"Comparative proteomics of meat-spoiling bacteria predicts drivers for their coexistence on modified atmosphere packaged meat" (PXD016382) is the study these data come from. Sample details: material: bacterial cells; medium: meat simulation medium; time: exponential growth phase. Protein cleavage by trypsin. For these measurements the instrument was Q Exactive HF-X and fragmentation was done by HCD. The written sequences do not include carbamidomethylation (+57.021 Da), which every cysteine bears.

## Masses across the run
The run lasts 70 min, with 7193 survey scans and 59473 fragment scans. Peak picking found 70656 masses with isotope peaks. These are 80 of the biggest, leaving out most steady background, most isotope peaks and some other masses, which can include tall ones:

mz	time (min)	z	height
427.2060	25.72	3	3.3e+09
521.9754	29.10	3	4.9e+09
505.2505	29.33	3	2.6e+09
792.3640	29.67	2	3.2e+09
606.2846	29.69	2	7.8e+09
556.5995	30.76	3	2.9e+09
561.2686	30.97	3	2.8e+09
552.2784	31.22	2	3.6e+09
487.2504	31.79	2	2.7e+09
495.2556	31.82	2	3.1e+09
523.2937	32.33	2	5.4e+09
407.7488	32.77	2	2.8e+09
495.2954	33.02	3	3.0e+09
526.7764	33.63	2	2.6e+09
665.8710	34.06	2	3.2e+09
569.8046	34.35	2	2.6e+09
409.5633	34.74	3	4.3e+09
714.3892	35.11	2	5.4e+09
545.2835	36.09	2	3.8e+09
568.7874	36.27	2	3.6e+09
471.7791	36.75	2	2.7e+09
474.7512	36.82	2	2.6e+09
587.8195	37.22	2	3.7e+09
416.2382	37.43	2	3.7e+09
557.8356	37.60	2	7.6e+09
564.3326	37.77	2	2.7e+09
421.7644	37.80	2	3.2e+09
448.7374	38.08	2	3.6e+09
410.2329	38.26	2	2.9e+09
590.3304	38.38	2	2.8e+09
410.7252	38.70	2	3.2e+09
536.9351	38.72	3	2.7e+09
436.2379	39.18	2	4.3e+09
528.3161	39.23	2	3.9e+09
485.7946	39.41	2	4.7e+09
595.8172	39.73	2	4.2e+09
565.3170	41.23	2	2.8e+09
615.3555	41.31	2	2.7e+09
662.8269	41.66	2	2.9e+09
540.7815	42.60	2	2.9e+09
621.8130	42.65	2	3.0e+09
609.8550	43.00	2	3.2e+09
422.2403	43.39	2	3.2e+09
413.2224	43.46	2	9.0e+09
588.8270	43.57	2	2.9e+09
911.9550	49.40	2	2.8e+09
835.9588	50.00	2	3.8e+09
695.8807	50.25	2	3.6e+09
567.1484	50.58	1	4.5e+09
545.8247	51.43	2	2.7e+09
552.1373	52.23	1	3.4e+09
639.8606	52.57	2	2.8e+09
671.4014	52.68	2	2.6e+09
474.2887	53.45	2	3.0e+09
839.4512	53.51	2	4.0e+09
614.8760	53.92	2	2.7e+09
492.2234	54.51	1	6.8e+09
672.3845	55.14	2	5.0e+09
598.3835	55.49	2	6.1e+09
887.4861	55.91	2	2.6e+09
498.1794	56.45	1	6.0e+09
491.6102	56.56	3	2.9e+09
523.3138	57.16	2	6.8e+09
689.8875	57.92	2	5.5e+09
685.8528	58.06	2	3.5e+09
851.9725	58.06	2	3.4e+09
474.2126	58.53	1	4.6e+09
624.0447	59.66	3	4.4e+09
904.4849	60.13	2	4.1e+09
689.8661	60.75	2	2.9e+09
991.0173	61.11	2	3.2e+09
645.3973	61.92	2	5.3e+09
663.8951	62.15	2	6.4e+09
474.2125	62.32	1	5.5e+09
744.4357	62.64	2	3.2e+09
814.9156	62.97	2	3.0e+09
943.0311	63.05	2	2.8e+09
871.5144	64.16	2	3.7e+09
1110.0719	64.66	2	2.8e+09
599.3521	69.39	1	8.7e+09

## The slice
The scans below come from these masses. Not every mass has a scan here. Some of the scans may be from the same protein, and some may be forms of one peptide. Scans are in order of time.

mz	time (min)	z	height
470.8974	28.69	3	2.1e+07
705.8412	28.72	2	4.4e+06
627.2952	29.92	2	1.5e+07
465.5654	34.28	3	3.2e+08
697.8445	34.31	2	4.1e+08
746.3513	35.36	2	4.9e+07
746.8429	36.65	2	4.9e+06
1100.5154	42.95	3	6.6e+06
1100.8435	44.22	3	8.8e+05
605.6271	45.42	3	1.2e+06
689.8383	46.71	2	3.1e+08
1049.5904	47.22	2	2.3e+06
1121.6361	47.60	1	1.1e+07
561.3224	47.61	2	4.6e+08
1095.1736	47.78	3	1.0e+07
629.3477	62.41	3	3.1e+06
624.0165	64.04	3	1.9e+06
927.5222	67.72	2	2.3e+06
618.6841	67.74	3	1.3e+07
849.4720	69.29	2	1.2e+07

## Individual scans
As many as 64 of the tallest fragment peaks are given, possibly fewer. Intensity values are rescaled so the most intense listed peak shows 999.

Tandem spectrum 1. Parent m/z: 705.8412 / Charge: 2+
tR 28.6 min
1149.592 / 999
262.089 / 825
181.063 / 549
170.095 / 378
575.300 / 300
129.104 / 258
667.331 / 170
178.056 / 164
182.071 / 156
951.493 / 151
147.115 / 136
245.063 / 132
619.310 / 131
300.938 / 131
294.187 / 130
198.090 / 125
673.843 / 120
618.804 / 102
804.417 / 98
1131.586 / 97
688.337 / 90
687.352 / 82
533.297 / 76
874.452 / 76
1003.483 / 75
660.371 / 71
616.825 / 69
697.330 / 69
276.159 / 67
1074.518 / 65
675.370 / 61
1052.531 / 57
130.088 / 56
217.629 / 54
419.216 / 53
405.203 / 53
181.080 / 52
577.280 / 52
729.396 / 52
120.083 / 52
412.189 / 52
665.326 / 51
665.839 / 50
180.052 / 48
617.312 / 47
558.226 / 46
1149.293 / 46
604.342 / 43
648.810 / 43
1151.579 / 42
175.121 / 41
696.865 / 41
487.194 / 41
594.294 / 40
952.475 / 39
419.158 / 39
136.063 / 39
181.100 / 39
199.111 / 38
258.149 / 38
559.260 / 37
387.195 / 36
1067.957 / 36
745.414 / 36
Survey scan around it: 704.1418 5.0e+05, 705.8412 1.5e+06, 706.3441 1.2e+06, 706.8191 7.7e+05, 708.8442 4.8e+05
Candidates:
  NM(ox)PTFEAAKEEK	near certain
From: Tyrosine--tRNA ligase (tyrS, A0A2R8A3N8)
Explained peaks:
120.083 → F immonium
129.104 → y_1-18
130.088 → y_1-17
147.115 → y_1
181.100 → internal-PT-18
198.090 → b_2-64
199.111 → internal-PT
245.063 → b_2-17
258.149 → y_2-18
262.089 → b_2
276.159 → y_2
387.195 → y_3-18
405.203 → y_3
533.297 → y_4
559.260 → b_10-18^2+
575.300 → y_10^2+
604.342 → y_5
648.810 → y_11^2+
673.843 → precursor-64^2+
675.370 → y_6
697.330 → precursor-17^2+
804.417 → y_7
951.493 → y_8
1052.531 → y_9
1131.586 → y_10-18
1149.592 → y_10

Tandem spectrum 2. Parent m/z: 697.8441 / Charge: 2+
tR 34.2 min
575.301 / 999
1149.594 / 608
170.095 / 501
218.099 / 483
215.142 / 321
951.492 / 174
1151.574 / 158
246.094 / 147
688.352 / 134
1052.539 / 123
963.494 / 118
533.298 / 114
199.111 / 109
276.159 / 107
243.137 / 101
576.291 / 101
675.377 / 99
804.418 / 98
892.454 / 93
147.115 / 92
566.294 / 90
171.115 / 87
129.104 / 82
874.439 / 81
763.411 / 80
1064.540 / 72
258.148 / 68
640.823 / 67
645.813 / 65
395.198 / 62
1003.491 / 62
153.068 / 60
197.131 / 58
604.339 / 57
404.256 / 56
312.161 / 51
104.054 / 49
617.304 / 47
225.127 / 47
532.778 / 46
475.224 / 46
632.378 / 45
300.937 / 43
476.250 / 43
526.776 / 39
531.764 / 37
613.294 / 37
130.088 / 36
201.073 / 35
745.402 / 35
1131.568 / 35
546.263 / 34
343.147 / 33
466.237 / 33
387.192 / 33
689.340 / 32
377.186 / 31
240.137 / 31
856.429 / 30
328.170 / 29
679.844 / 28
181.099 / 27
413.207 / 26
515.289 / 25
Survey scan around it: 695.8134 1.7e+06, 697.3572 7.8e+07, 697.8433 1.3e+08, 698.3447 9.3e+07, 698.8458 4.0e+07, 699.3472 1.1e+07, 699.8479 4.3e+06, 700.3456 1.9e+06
Against scan 1, this peptide measures about 15.99 Da lighter. The peaks in common include that scan's y_4, y_5, y_6, y_7, y_8, y_9, y_10 and y_10^2+. Moved by the same mass, divided by the ion's charge: that scan's b_2 to 246.094, y_11^2+ to 640.823.
Candidates:
  NMPTFEAAKEEK	near certain
From: Tyrosine--tRNA ligase (tyrS, A0A2R8A3N8)
Explained peaks:
104.054 → M immonium
129.104 → y_1-18
130.088 → y_1-17
147.115 → y_1
171.115 → internal-PT-28
181.099 → internal-PT-18
199.111 → internal-PT
218.099 → a_2
246.094 → b_2
258.148 → y_2-18
276.159 → y_2
343.147 → b_3
387.192 → y_3-18
475.224 → internal-PTFE
476.250 → y_8^2+
515.289 → y_4-18
526.776 → y_9^2+
533.298 → y_4
546.263 → internal-PTFEA
566.294 → y_10-18^2+
575.301 → y_10^2+
604.339 → y_5
617.304 → internal-PTFEAA
640.823 → y_11^2+
675.377 → y_6
804.418 → y_7
951.492 → y_8
1052.539 → y_9
1149.594 → y_10
Another precursor seems to contribute: ELSTAEMVEKEK [z=2] - b_2 243.137, y_3 404.256, y_6 763.411, y_7 892.454, y_8 963.494, y_9 1064.540, y_10 1151.574

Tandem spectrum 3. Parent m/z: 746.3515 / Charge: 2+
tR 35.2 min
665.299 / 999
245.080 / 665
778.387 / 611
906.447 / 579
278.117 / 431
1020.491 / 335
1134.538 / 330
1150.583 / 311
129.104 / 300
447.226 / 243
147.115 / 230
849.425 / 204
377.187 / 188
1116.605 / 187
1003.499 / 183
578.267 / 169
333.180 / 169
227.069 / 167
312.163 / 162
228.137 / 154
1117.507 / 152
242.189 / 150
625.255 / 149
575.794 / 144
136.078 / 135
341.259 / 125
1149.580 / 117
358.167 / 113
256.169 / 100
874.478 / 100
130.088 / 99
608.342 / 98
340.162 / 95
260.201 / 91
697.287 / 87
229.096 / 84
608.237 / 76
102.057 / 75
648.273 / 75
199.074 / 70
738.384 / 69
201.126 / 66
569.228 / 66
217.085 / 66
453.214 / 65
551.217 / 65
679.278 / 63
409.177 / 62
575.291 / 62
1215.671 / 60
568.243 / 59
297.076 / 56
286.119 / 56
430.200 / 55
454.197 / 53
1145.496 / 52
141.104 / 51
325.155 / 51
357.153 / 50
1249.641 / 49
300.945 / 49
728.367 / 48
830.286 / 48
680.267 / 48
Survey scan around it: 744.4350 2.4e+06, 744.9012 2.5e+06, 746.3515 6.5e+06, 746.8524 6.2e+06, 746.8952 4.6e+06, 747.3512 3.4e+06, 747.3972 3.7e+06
Candidates:
  EDINNGAISMNGEK	near certain
From: Tyrosine--tRNA ligase (tyrS, A0A2R8A3N8)
Explained peaks:
102.057 → a_1
129.104 → y_1-18
130.088 → y_1-17
147.115 → y_1
201.126 → internal-IS
217.085 → a_2
227.069 → b_2-18
228.137 → internal-IN
229.096 → internal-NN
245.080 → b_2
286.119 → internal-NNG
333.180 → y_3
358.167 → b_3
430.200 → y_4-17
447.226 → y_4
454.197 → b_4-18
568.243 → b_5-18
569.228 → b_5-17
578.267 → y_5
648.273 → y_6-17
665.299 → y_6
697.287 → b_7-17
778.387 → y_7
849.425 → y_8
906.447 → y_9
1020.491 → y_10
1117.507 → y_11-17
1134.538 → y_11
Another precursor seems to contribute: YNVLEKENNELK [z=2] - y_2 260.201, b_2 278.117, b_3 377.187, y_7 874.478, y_9 1116.605, y_10 1215.671

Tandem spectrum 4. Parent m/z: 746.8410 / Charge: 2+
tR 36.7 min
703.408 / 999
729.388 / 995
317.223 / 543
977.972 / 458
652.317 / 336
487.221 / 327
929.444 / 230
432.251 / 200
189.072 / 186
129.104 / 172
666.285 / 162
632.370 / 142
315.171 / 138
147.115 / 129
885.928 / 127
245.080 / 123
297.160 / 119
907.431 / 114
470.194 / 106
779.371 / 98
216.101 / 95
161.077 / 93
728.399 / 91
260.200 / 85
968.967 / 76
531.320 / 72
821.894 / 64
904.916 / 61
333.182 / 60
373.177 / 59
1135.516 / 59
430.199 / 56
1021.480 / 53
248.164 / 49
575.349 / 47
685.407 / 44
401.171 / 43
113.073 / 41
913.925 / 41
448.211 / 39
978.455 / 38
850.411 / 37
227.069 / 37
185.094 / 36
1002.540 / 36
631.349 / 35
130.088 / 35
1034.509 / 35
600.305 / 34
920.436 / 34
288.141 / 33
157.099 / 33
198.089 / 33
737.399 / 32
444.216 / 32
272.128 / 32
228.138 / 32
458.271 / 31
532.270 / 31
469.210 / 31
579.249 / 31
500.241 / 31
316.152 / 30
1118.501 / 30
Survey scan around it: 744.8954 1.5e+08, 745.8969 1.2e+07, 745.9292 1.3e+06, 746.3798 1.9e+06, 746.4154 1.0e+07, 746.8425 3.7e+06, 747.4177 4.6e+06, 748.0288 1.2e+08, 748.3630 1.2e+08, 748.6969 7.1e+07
Compared with scan 3, the neutral mass is about 0.98 Da heavier. Shared peaks include scan 3's b_2, y_1 and y_3. Shifted by that mass: scan 3's y_4 to 448.211, y_5 to 579.249, y_6 to 666.285, y_7 to 779.371, y_8 to 850.411.
Candidates:
  EDINNGAISMN(deam)GEK	near certain
From: Tyrosine--tRNA ligase (tyrS, A0A2R8A3N8)
Explained peaks:
129.104 → y_1-18
130.088 → y_1-17
147.115 → y_1
227.069 → b_2-18
245.080 → b_2
315.171 → y_3-18
316.152 → y_3-17
333.182 → y_3
430.199 → y_4-18
448.211 → y_4
579.249 → y_5
666.285 → y_6
779.371 → y_7
850.411 → y_8
907.431 → y_9
1021.480 → y_10
1118.501 → y_11-17
1135.516 → y_11

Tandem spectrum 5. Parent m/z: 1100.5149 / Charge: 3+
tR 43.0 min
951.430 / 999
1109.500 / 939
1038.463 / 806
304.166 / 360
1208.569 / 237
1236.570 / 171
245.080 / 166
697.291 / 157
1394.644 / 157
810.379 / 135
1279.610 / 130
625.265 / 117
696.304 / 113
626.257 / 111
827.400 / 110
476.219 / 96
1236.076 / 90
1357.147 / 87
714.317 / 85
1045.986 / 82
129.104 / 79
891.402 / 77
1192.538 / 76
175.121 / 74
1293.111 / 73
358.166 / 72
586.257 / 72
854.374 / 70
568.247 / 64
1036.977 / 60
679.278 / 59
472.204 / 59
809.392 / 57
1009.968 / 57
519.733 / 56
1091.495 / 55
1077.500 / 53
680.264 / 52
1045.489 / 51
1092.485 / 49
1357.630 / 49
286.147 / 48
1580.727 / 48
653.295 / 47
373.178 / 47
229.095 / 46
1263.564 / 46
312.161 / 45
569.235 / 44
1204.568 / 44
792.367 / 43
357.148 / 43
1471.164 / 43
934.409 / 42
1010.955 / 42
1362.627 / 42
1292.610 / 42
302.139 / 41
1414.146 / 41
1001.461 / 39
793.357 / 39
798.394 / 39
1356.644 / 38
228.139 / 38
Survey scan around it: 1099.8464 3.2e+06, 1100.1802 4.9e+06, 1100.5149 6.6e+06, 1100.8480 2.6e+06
Candidates:
  EDINNGAISM(ox)NGEKVESVDAVASPSNSFDER at M+2	very likely
  EDINNGAISM(ox)N(deam)GEKVESVDAVASPSNSFDER at M+1	long shot
The extra dalton could be deamidation or an isotope peak.
From: Tyrosine--tRNA ligase (tyrS, A0A2R8A3N8)
Explained peaks for the leading candidate:
175.121 → y_1
228.139 → internal-IN
229.095 → internal-NN
245.080 → b_2
302.139 → internal-SVD
304.166 → y_2
358.166 → b_3
373.178 → internal-SVDA
476.219 → y_8^2+
519.733 → y_9^2+
568.247 → b_5-18
586.257 → b_5
625.265 → b_6-18
626.257 → b_6-17
653.295 → y_5
696.304 → b_7-18
697.291 → b_7-17
714.317 → b_7
809.392 → b_8-18
810.379 → b_8-17
827.400 → b_8
854.374 → y_7
934.409 → y_8-17
951.430 → y_8
1001.461 → b_19-17^2+
1009.968 → b_19^2+
1036.977 → b_20-17^2+
1038.463 → y_9
1045.489 → b_20^2+
1045.986 → b_20^2+ isotope
1091.495 → y_10-18
1092.485 → y_10-17
1109.500 → y_10
1208.569 → y_11
1236.076 → y_23^2+
1236.570 → y_23^2+ isotope
1279.610 → y_12
1292.610 → y_24^2+
1293.111 → y_24^2+ isotope
1356.644 → y_26^2+
1357.147 → y_26^2+ isotope
1357.630 → b_27-18^2+
1394.644 → y_13
1580.727 → y_15

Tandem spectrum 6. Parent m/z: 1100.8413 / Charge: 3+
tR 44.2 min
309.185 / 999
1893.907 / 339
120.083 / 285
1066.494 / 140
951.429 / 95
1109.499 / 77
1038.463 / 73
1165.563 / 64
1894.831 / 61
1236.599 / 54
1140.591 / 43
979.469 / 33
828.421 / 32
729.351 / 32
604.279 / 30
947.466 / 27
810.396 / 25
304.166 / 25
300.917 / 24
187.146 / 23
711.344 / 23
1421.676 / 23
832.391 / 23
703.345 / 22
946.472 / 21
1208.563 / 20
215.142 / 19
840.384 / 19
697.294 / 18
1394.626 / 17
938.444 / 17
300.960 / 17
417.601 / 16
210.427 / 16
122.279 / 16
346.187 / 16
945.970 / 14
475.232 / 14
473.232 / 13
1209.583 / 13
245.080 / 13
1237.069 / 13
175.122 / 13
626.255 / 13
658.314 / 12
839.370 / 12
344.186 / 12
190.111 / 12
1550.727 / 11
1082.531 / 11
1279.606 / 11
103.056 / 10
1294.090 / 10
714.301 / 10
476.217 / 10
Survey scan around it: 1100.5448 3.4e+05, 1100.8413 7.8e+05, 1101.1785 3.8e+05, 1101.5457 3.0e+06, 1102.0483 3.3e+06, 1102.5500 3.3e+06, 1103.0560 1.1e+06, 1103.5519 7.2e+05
Candidates:
  EDINN(deam)GAISM(ox)NGEKVESVDAVASPSNSFDER at M+2	toss-up
  EDINNGAISM(ox)N(deam)GEKVESVDAVASPSNSFDER at M+2	long shot
  EDIN(deam)NGAISM(ox)NGEKVESVDAVASPSNSFDER at M+2	long shot
From: Tyrosine--tRNA ligase (tyrS, A0A2R8A3N8)
Explained peaks for the leading candidate:
120.083 → F immonium
175.122 → y_1
245.080 → b_2
304.166 → y_2
476.217 → y_8^2+
626.255 → b_6-18
697.294 → b_7-18
951.429 → y_8
1038.463 → y_9
1109.499 → y_10
1208.563 → y_11
1279.606 → y_12
1394.626 → y_13

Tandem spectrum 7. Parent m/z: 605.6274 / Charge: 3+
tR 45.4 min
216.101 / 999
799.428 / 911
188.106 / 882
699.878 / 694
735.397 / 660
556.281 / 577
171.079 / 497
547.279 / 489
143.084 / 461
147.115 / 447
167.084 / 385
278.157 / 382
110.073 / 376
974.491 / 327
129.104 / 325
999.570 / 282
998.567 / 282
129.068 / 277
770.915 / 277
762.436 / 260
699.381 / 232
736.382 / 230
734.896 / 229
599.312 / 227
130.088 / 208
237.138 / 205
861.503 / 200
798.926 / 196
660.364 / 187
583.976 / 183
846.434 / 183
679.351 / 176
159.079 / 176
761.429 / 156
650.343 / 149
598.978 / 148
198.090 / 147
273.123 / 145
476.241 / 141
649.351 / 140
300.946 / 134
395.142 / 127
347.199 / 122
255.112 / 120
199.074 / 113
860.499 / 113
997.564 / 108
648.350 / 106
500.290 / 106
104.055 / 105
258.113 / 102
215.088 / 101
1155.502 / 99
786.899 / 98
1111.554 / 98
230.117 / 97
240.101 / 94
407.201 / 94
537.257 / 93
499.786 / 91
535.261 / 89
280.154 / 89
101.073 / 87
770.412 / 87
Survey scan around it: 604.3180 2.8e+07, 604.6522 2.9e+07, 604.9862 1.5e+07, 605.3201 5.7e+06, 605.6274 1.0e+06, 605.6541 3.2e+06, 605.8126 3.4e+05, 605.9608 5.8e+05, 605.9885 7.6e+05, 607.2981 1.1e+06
Candidates:
  E(-h2o)MTNFVHGADALAEAEK	likely
  EMT(-h2o)NFVHGADALAEAEK	long shot
The site of the modification is ambiguous.
From: Tyrosine--tRNA ligase (tyrS, A0A2R8A3N8)
Explained peaks for the leading candidate:
104.055 → M immonium
110.073 → H immonium
129.104 → y_1-18
130.088 → y_1-17
147.115 → y_1
215.088 → a_2
258.113 → internal-ADA
347.199 → y_3
476.241 → y_4
547.279 → y_5
556.281 → y_11^2+
660.364 → y_6
679.351 → y_13^2+
786.899 → y_15^2+
846.434 → y_8
974.491 → y_10
1111.554 → y_11
1155.502 → b_11

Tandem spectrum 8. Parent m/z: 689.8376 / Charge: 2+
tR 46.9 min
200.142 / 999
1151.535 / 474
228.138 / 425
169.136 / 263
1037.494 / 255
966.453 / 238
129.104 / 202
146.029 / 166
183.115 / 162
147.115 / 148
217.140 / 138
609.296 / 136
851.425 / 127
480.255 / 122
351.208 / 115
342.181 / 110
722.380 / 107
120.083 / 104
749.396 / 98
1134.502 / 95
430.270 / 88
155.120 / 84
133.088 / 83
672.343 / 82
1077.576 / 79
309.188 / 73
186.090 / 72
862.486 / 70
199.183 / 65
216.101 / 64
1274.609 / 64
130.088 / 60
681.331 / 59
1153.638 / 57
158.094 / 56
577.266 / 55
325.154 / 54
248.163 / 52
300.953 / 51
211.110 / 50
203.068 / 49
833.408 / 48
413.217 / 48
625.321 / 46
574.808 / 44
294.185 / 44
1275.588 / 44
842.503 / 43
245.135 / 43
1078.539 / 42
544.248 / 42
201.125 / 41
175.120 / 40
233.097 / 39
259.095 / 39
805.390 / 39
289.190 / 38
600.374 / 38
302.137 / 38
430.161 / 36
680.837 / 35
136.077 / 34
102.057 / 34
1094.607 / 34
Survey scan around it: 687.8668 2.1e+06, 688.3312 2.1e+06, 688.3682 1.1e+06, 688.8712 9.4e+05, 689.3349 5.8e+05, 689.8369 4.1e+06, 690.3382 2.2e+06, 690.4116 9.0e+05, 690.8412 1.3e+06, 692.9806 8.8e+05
Candidates:
  NLNADEIEEGFK	near certain
From: Tyrosine--tRNA ligase (tyrS, A0A2R8A3N8)
Explained peaks:
102.057 → E immonium
120.083 → F immonium
129.104 → y_1-18
130.088 → y_1-17
147.115 → y_1
158.094 → internal-NA-28
186.090 → internal-NA
200.142 → a_2
211.110 → b_2-17
228.138 → b_2
259.095 → internal-EE
294.185 → y_2
325.154 → b_3-17
342.181 → b_3
351.208 → y_3
413.217 → b_4
430.161 → internal-NADE
480.255 → y_4
609.296 → y_5
680.837 → precursor-18^2+
722.380 → y_6
833.408 → y_7-18
851.425 → y_7
966.453 → y_8
1037.494 → y_9
1134.502 → y_10-17
1151.535 → y_10
Another precursor seems to contribute: SDVSQLSMEIAAK [z=2] - b_2 203.068, y_3 289.190, b_3 302.137, y_7 749.396, y_8 862.486, y_10 1077.576

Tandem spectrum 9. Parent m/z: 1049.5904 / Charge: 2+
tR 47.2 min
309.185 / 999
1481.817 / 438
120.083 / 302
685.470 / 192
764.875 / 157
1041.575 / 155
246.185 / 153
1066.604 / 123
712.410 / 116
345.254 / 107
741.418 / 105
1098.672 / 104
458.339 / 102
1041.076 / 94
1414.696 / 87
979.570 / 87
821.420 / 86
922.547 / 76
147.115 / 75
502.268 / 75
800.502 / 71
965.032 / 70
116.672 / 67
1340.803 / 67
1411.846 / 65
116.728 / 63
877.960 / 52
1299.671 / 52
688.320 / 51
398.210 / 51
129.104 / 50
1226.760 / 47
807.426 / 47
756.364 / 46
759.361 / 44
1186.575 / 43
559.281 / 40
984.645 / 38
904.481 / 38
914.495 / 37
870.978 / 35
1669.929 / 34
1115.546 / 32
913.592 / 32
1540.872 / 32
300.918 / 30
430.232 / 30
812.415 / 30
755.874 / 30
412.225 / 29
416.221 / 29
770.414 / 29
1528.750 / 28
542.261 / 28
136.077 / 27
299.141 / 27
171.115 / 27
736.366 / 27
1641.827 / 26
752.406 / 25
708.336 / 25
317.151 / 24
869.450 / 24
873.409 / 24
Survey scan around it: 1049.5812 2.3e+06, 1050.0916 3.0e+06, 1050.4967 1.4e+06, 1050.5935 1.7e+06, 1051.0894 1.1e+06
Candidates: unassigned

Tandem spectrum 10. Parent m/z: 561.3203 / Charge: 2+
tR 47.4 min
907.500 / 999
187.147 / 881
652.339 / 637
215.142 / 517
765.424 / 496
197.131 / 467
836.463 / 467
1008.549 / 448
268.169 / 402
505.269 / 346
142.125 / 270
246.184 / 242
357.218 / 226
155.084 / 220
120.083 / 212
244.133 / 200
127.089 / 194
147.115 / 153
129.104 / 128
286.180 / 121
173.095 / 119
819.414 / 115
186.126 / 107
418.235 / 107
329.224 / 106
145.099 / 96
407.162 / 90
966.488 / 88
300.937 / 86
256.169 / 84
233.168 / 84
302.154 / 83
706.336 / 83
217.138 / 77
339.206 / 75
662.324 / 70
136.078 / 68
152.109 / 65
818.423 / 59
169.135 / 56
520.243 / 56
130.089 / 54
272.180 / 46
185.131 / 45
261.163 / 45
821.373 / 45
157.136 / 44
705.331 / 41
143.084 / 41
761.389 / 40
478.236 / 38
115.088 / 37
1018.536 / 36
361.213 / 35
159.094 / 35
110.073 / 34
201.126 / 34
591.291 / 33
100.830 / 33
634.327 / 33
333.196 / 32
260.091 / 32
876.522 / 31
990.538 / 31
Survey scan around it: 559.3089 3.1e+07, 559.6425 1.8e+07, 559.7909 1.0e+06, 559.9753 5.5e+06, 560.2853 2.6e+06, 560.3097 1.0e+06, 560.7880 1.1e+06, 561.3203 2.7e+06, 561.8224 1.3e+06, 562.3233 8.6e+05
Candidates:
  ITAALFSGDVK	near certain
From: Tyrosine--tRNA ligase (tyrS, A0A2R8A3N8)
Explained peaks:
115.088 → internal-AA-28
120.083 → F immonium
129.104 → y_1-18
130.089 → y_1-17
143.084 → internal-AA
145.099 → internal-TA-28
147.115 → y_1
155.084 → internal-TA-18
157.136 → internal-AL-28
173.095 → internal-TA
185.131 → internal-AL
187.147 → a_2
197.131 → b_2-18
215.142 → b_2
233.168 → internal-LF-28
244.133 → y_5-18^2+
246.184 → y_2
256.169 → internal-AAL
260.091 → internal-SGD
261.163 → internal-LF
268.169 → b_3-18
286.180 → b_3
329.224 → a_4
339.206 → b_4-18
357.218 → b_4
361.213 → y_3
407.162 → internal-FSGD
418.235 → y_4
505.269 → y_5
634.327 → y_6-18
652.339 → y_6
765.424 → y_7
836.463 → y_8
907.500 → y_9
990.538 → y_10-18
1008.549 → y_10

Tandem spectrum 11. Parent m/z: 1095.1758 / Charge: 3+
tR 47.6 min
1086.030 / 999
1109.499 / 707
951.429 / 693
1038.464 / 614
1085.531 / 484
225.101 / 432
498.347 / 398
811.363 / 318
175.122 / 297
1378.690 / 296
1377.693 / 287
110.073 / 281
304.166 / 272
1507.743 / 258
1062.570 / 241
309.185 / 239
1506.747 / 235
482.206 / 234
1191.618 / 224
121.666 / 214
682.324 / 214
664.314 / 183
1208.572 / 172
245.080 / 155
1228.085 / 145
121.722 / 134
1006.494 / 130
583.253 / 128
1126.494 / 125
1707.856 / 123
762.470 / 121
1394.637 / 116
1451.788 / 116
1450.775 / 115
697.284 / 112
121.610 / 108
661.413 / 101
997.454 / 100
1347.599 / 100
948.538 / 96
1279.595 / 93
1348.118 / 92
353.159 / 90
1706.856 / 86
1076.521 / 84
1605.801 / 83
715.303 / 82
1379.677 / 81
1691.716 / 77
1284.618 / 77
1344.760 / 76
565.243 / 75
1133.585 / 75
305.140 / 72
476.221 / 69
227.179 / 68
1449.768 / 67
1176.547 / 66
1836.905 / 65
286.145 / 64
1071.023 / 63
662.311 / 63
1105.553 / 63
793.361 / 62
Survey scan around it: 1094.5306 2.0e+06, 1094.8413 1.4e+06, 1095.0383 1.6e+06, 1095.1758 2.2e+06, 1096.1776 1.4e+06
Candidates:
  EDINN(deam)GAISMNGEKVESVDAVASPSNSFDER at M+1	likely
  EDIN(deam)NGAISMNGEKVESVDAVASPSNSFDER at M+1	long shot
From: Tyrosine--tRNA ligase (tyrS, A0A2R8A3N8)
Explained peaks for the leading candidate:
175.122 → y_1
245.080 → b_2
286.145 → internal-VDA
304.166 → y_2
476.221 → y_8^2+
697.284 → b_7-18
715.303 → b_7
811.363 → b_8-17
951.429 → y_8
1038.464 → y_9
1109.499 → y_10
1208.572 → y_11
1284.618 → y_24^2+
1394.637 → y_13

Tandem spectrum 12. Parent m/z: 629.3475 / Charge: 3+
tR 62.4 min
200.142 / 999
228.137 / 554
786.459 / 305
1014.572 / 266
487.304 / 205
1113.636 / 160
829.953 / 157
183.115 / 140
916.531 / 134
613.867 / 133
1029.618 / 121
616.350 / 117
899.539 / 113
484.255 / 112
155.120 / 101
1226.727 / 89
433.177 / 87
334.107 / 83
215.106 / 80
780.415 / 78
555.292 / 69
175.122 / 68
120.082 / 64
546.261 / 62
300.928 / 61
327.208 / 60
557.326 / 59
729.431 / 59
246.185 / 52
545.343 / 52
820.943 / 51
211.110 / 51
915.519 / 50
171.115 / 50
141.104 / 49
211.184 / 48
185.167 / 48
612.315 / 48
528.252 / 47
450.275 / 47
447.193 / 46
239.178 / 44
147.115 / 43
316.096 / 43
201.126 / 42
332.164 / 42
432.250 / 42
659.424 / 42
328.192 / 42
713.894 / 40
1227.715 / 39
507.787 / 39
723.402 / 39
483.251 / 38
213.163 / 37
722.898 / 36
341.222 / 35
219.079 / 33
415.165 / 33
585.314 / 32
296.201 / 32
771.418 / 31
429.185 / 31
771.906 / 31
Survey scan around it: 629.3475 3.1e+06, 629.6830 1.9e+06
Candidates:
  NIVDW(diox)LVDLGIEPSKR	very likely
From: Tyrosine--tRNA ligase (tyrS, A0A2R8A3N8)
Explained peaks:
171.115 → internal-LG
175.122 → y_1
185.167 → internal-IV-28
200.142 → a_2
211.110 → b_2-17
213.163 → internal-IV
215.106 → internal-VD
228.137 → b_2
327.208 → b_3
328.192 → internal-IVD
332.164 → internal-W(diox)L
334.107 → internal-DW(diox)
433.177 → internal-VDW(diox)
447.193 → internal-DW(diox)L
450.275 → y_8^2+
487.304 → y_4
507.787 → y_9^2+
546.261 → internal-IVDW(diox)
557.326 → y_10^2+
613.867 → y_11^2+
616.350 → y_5
713.894 → y_12-18^2+
722.898 → y_12^2+
723.402 → y_12^2+ isotope
729.431 → y_6
771.418 → y_13-18^2+
771.906 → y_13-17^2+
780.415 → y_13^2+
786.459 → y_7
820.943 → y_14-18^2+
829.953 → y_14^2+
899.539 → y_8
1014.572 → y_9
1113.636 → y_10
1226.727 → y_11

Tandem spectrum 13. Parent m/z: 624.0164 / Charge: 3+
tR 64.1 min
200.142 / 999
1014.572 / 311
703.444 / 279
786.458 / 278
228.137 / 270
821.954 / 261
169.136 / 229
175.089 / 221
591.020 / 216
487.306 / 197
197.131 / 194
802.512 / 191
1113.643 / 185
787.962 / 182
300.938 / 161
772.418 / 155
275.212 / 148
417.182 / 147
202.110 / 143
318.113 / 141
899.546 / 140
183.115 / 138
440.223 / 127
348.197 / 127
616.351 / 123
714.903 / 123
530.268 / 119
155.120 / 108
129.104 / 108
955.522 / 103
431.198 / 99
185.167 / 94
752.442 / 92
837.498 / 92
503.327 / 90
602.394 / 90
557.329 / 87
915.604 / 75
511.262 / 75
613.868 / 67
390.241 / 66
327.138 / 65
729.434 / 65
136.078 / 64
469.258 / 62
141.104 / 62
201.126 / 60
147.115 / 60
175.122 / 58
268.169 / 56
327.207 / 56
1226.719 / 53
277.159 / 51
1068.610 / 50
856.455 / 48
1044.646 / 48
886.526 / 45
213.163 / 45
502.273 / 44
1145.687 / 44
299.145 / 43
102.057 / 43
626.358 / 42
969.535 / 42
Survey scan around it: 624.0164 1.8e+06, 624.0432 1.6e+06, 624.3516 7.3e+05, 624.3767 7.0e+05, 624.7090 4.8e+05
Compared with scan 12, this peptide measures about 15.99 Da lighter. The peaks in common include scan 12's y_6, y_7, y_8, y_9, y_10, y_10^2+, y_11 and y_11^2+. Moved by the same mass, divided by the ion's charge: scan 12's y_12^2+ to 714.903, y_13^2+ to 772.418, y_14^2+ to 821.954.
Candidates:
  NIVDW(ox)LVDLGIEPSKR	very likely
From: Tyrosine--tRNA ligase (tyrS, A0A2R8A3N8)
Explained peaks:
102.057 → E immonium
175.122 → y_1
185.167 → internal-IV-28
200.142 → a_2
213.163 → internal-IV
228.137 → b_2
318.113 → internal-DW(ox)
327.207 → b_3
417.182 → internal-VDW(ox)
431.198 → internal-DW(ox)L
487.306 → y_4
530.268 → internal-IVDW(ox)
557.329 → y_10^2+
613.868 → y_11^2+
616.351 → y_5
714.903 → y_12^2+
729.434 → y_6
772.418 → y_13^2+
786.458 → y_7
821.954 → y_14^2+
899.546 → y_8
1014.572 → y_9
1113.643 → y_10
1226.719 → y_11

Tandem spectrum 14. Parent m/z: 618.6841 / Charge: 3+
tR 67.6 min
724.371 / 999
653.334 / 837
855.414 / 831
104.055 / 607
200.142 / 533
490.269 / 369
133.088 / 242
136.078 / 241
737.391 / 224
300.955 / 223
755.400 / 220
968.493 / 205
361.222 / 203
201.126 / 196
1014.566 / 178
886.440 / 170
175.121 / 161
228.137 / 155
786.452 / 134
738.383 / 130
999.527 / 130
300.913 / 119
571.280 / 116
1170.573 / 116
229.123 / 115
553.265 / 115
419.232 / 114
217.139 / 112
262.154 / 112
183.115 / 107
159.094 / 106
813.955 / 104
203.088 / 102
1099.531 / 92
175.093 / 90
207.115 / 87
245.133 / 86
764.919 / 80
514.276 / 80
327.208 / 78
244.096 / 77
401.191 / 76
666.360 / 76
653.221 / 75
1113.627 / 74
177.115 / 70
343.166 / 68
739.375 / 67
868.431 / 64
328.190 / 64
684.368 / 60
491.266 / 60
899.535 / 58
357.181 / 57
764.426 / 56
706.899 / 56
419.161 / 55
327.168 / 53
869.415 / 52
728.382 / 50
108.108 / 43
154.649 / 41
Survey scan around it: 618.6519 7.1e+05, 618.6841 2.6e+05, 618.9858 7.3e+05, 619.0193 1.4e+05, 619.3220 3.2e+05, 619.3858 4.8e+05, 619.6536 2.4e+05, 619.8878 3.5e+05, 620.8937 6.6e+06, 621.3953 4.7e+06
Relative to scan 13, this peptide measures about 16.00 Da lighter. Recurring here: that scan's b_2, b_3, y_1, y_7, y_8, y_9 and y_10. Shifted by that mass, divided by the ion's charge: that scan's y_12^2+ to 706.899, y_13^2+ to 764.426, y_14^2+ to 813.955.
Candidates:
  NIVDWLVDLGIEPSKR	near certain
From: Tyrosine--tRNA ligase (tyrS, A0A2R8A3N8)
Explained peaks:
159.094 → W immonium
175.121 → y_1
200.142 → a_2
228.137 → b_2
327.208 → b_3
328.190 → internal-IVD
706.899 → y_12^2+
724.371 → b_6-17
755.400 → y_13-18^2+
764.426 → y_13^2+
786.452 → y_7
813.955 → y_14^2+
899.535 → y_8
1014.566 → y_9
1113.627 → y_10

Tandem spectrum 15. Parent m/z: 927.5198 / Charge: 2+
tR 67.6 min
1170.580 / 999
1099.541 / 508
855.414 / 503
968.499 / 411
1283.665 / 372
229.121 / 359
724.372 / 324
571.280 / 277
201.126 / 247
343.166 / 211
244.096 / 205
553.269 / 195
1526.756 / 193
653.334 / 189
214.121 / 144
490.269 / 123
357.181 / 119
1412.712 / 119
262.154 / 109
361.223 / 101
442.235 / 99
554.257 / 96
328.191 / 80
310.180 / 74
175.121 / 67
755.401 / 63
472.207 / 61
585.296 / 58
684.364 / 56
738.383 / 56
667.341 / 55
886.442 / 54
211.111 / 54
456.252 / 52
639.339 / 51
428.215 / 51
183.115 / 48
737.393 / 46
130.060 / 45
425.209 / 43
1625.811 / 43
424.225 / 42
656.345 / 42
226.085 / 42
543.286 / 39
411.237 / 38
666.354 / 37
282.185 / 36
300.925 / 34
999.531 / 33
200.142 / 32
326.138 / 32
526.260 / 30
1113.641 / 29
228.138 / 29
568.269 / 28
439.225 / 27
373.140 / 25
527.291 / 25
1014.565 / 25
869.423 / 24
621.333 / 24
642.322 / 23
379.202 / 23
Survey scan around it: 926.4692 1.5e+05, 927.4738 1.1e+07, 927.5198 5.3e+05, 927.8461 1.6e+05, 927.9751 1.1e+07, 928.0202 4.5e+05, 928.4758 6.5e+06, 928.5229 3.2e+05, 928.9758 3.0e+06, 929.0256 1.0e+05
Same neutral mass as scan 14, at another charge and at about the same time. Recurring here: scan 14's b_2, y_1, y_9 and y_10.
Candidates:
  NIVDWLVDLGIEPSKR	very likely
From: Tyrosine--tRNA ligase (tyrS, A0A2R8A3N8)
Explained peaks:
175.121 → y_1
200.142 → a_2
211.111 → b_2-17
228.138 → b_2
310.180 → b_3-17
424.225 → b_4-18
425.209 → b_4-17
442.235 → b_4
724.372 → b_6-17
1014.565 → y_9
1113.641 → y_10
Another precursor seems to contribute: EVVNEIAMLMAYEVSR [z=2] - b_2 229.121, y_2 262.154, b_3 328.191, y_3 361.223, y_4 490.269, b_5 571.280, y_5 653.334, b_6 684.364, b_7 755.401, y_7 855.414, b_8 886.442, y_8 968.499, b_9 999.531, y_9 1099.541, y_10 1170.580, y_11 1283.665, y_12 1412.712, y_13 1526.756

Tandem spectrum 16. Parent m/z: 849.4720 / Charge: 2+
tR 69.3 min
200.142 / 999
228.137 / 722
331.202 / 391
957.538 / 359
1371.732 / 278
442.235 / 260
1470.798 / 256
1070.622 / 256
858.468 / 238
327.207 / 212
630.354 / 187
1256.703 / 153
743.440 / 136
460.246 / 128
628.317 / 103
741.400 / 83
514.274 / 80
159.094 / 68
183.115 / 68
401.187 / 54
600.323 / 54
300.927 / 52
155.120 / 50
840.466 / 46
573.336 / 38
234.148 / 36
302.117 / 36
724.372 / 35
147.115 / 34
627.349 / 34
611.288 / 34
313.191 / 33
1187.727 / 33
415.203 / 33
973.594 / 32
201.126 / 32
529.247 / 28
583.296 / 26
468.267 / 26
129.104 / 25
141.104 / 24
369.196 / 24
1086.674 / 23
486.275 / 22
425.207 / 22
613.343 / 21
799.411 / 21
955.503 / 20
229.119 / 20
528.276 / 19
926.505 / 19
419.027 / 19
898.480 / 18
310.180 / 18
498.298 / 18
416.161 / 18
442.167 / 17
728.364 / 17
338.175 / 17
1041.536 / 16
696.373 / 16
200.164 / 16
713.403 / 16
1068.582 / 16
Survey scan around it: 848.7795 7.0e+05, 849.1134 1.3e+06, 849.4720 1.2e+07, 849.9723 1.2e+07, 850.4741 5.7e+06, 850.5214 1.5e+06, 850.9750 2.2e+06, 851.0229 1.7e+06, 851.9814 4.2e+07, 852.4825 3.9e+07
Against scan 15, the neutral mass is about 156.10 Da lighter. Shared peaks include that scan's b_2 and b_4. Moved by the same mass: that scan's y_9 to 858.468 (y_8 here), y_10 to 957.538 (y_9 here).
Candidates:
  NIVDWLVDLGIEPSK	near certain
From: Tyrosine--tRNA ligase (tyrS, A0A2R8A3N8)
Explained peaks:
129.104 → y_1-18
147.115 → y_1
159.094 → W immonium
200.142 → a_2
228.137 → b_2
234.148 → y_2
302.117 → internal-DW
310.180 → b_3-17
313.191 → y_3-18
327.207 → b_3
331.202 → y_3
401.187 → internal-VDW
415.203 → internal-DWL
425.207 → b_4-17
442.235 → b_4
460.246 → y_4
514.274 → internal-IVDW
573.336 → y_5
600.323 → a_5
611.288 → b_5-17
628.317 → b_5
630.354 → y_6
713.403 → a_6
724.372 → b_6-17
741.400 → b_6
743.440 → y_7
840.466 → b_7
858.468 → y_8
955.503 → b_8
957.538 → y_9
1068.582 → b_9
1070.622 → y_10
1256.703 → y_11
1371.732 → y_12
1470.798 → y_13

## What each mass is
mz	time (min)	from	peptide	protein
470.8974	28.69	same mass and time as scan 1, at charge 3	NM(ox)PTFEAAKEEK	tyrS
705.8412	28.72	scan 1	NM(ox)PTFEAAKEEK	tyrS
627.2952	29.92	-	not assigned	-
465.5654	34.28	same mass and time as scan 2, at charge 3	NMPTFEAAKEEK	tyrS
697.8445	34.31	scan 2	NMPTFEAAKEEK	tyrS
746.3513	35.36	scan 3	EDINNGAISMNGEK	tyrS
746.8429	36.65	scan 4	EDINNGAISMN(deam)GEK	tyrS
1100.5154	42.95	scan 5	EDINNGAISM(ox)NGEKVESVDAVASPSNSFDER at M+2	tyrS
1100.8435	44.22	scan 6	EDINN(deam)GAISM(ox)NGEKVESVDAVASPSNSFDER at M+2 (uncertain)	tyrS
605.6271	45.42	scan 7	E(-h2o)MTNFVHGADALAEAEK (site uncertain)	tyrS
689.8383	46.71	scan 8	NLNADEIEEGFK	tyrS
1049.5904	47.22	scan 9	not assigned	-
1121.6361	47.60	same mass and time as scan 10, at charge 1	ITAALFSGDVK	tyrS
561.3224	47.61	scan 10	ITAALFSGDVK	tyrS
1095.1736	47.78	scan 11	EDINN(deam)GAISMNGEKVESVDAVASPSNSFDER at M+1 (uncertain)	tyrS
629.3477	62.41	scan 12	NIVDW(diox)LVDLGIEPSKR	tyrS
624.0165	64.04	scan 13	NIVDW(ox)LVDLGIEPSKR	tyrS
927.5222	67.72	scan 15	NIVDWLVDLGIEPSKR	tyrS
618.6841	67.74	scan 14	NIVDWLVDLGIEPSKR	tyrS
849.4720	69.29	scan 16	NIVDWLVDLGIEPSK	tyrS

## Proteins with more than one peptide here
- Scans 1, 2, 3, 4, 5, 6, 7, 8, 10, 11, 12, 13, 14, 15 and 16: 8 peptides of Tyrosine--tRNA ligase (tyrS, A0A2R8A3N8). These scans cover residues 301-368 and 372-402 of its 419 residues.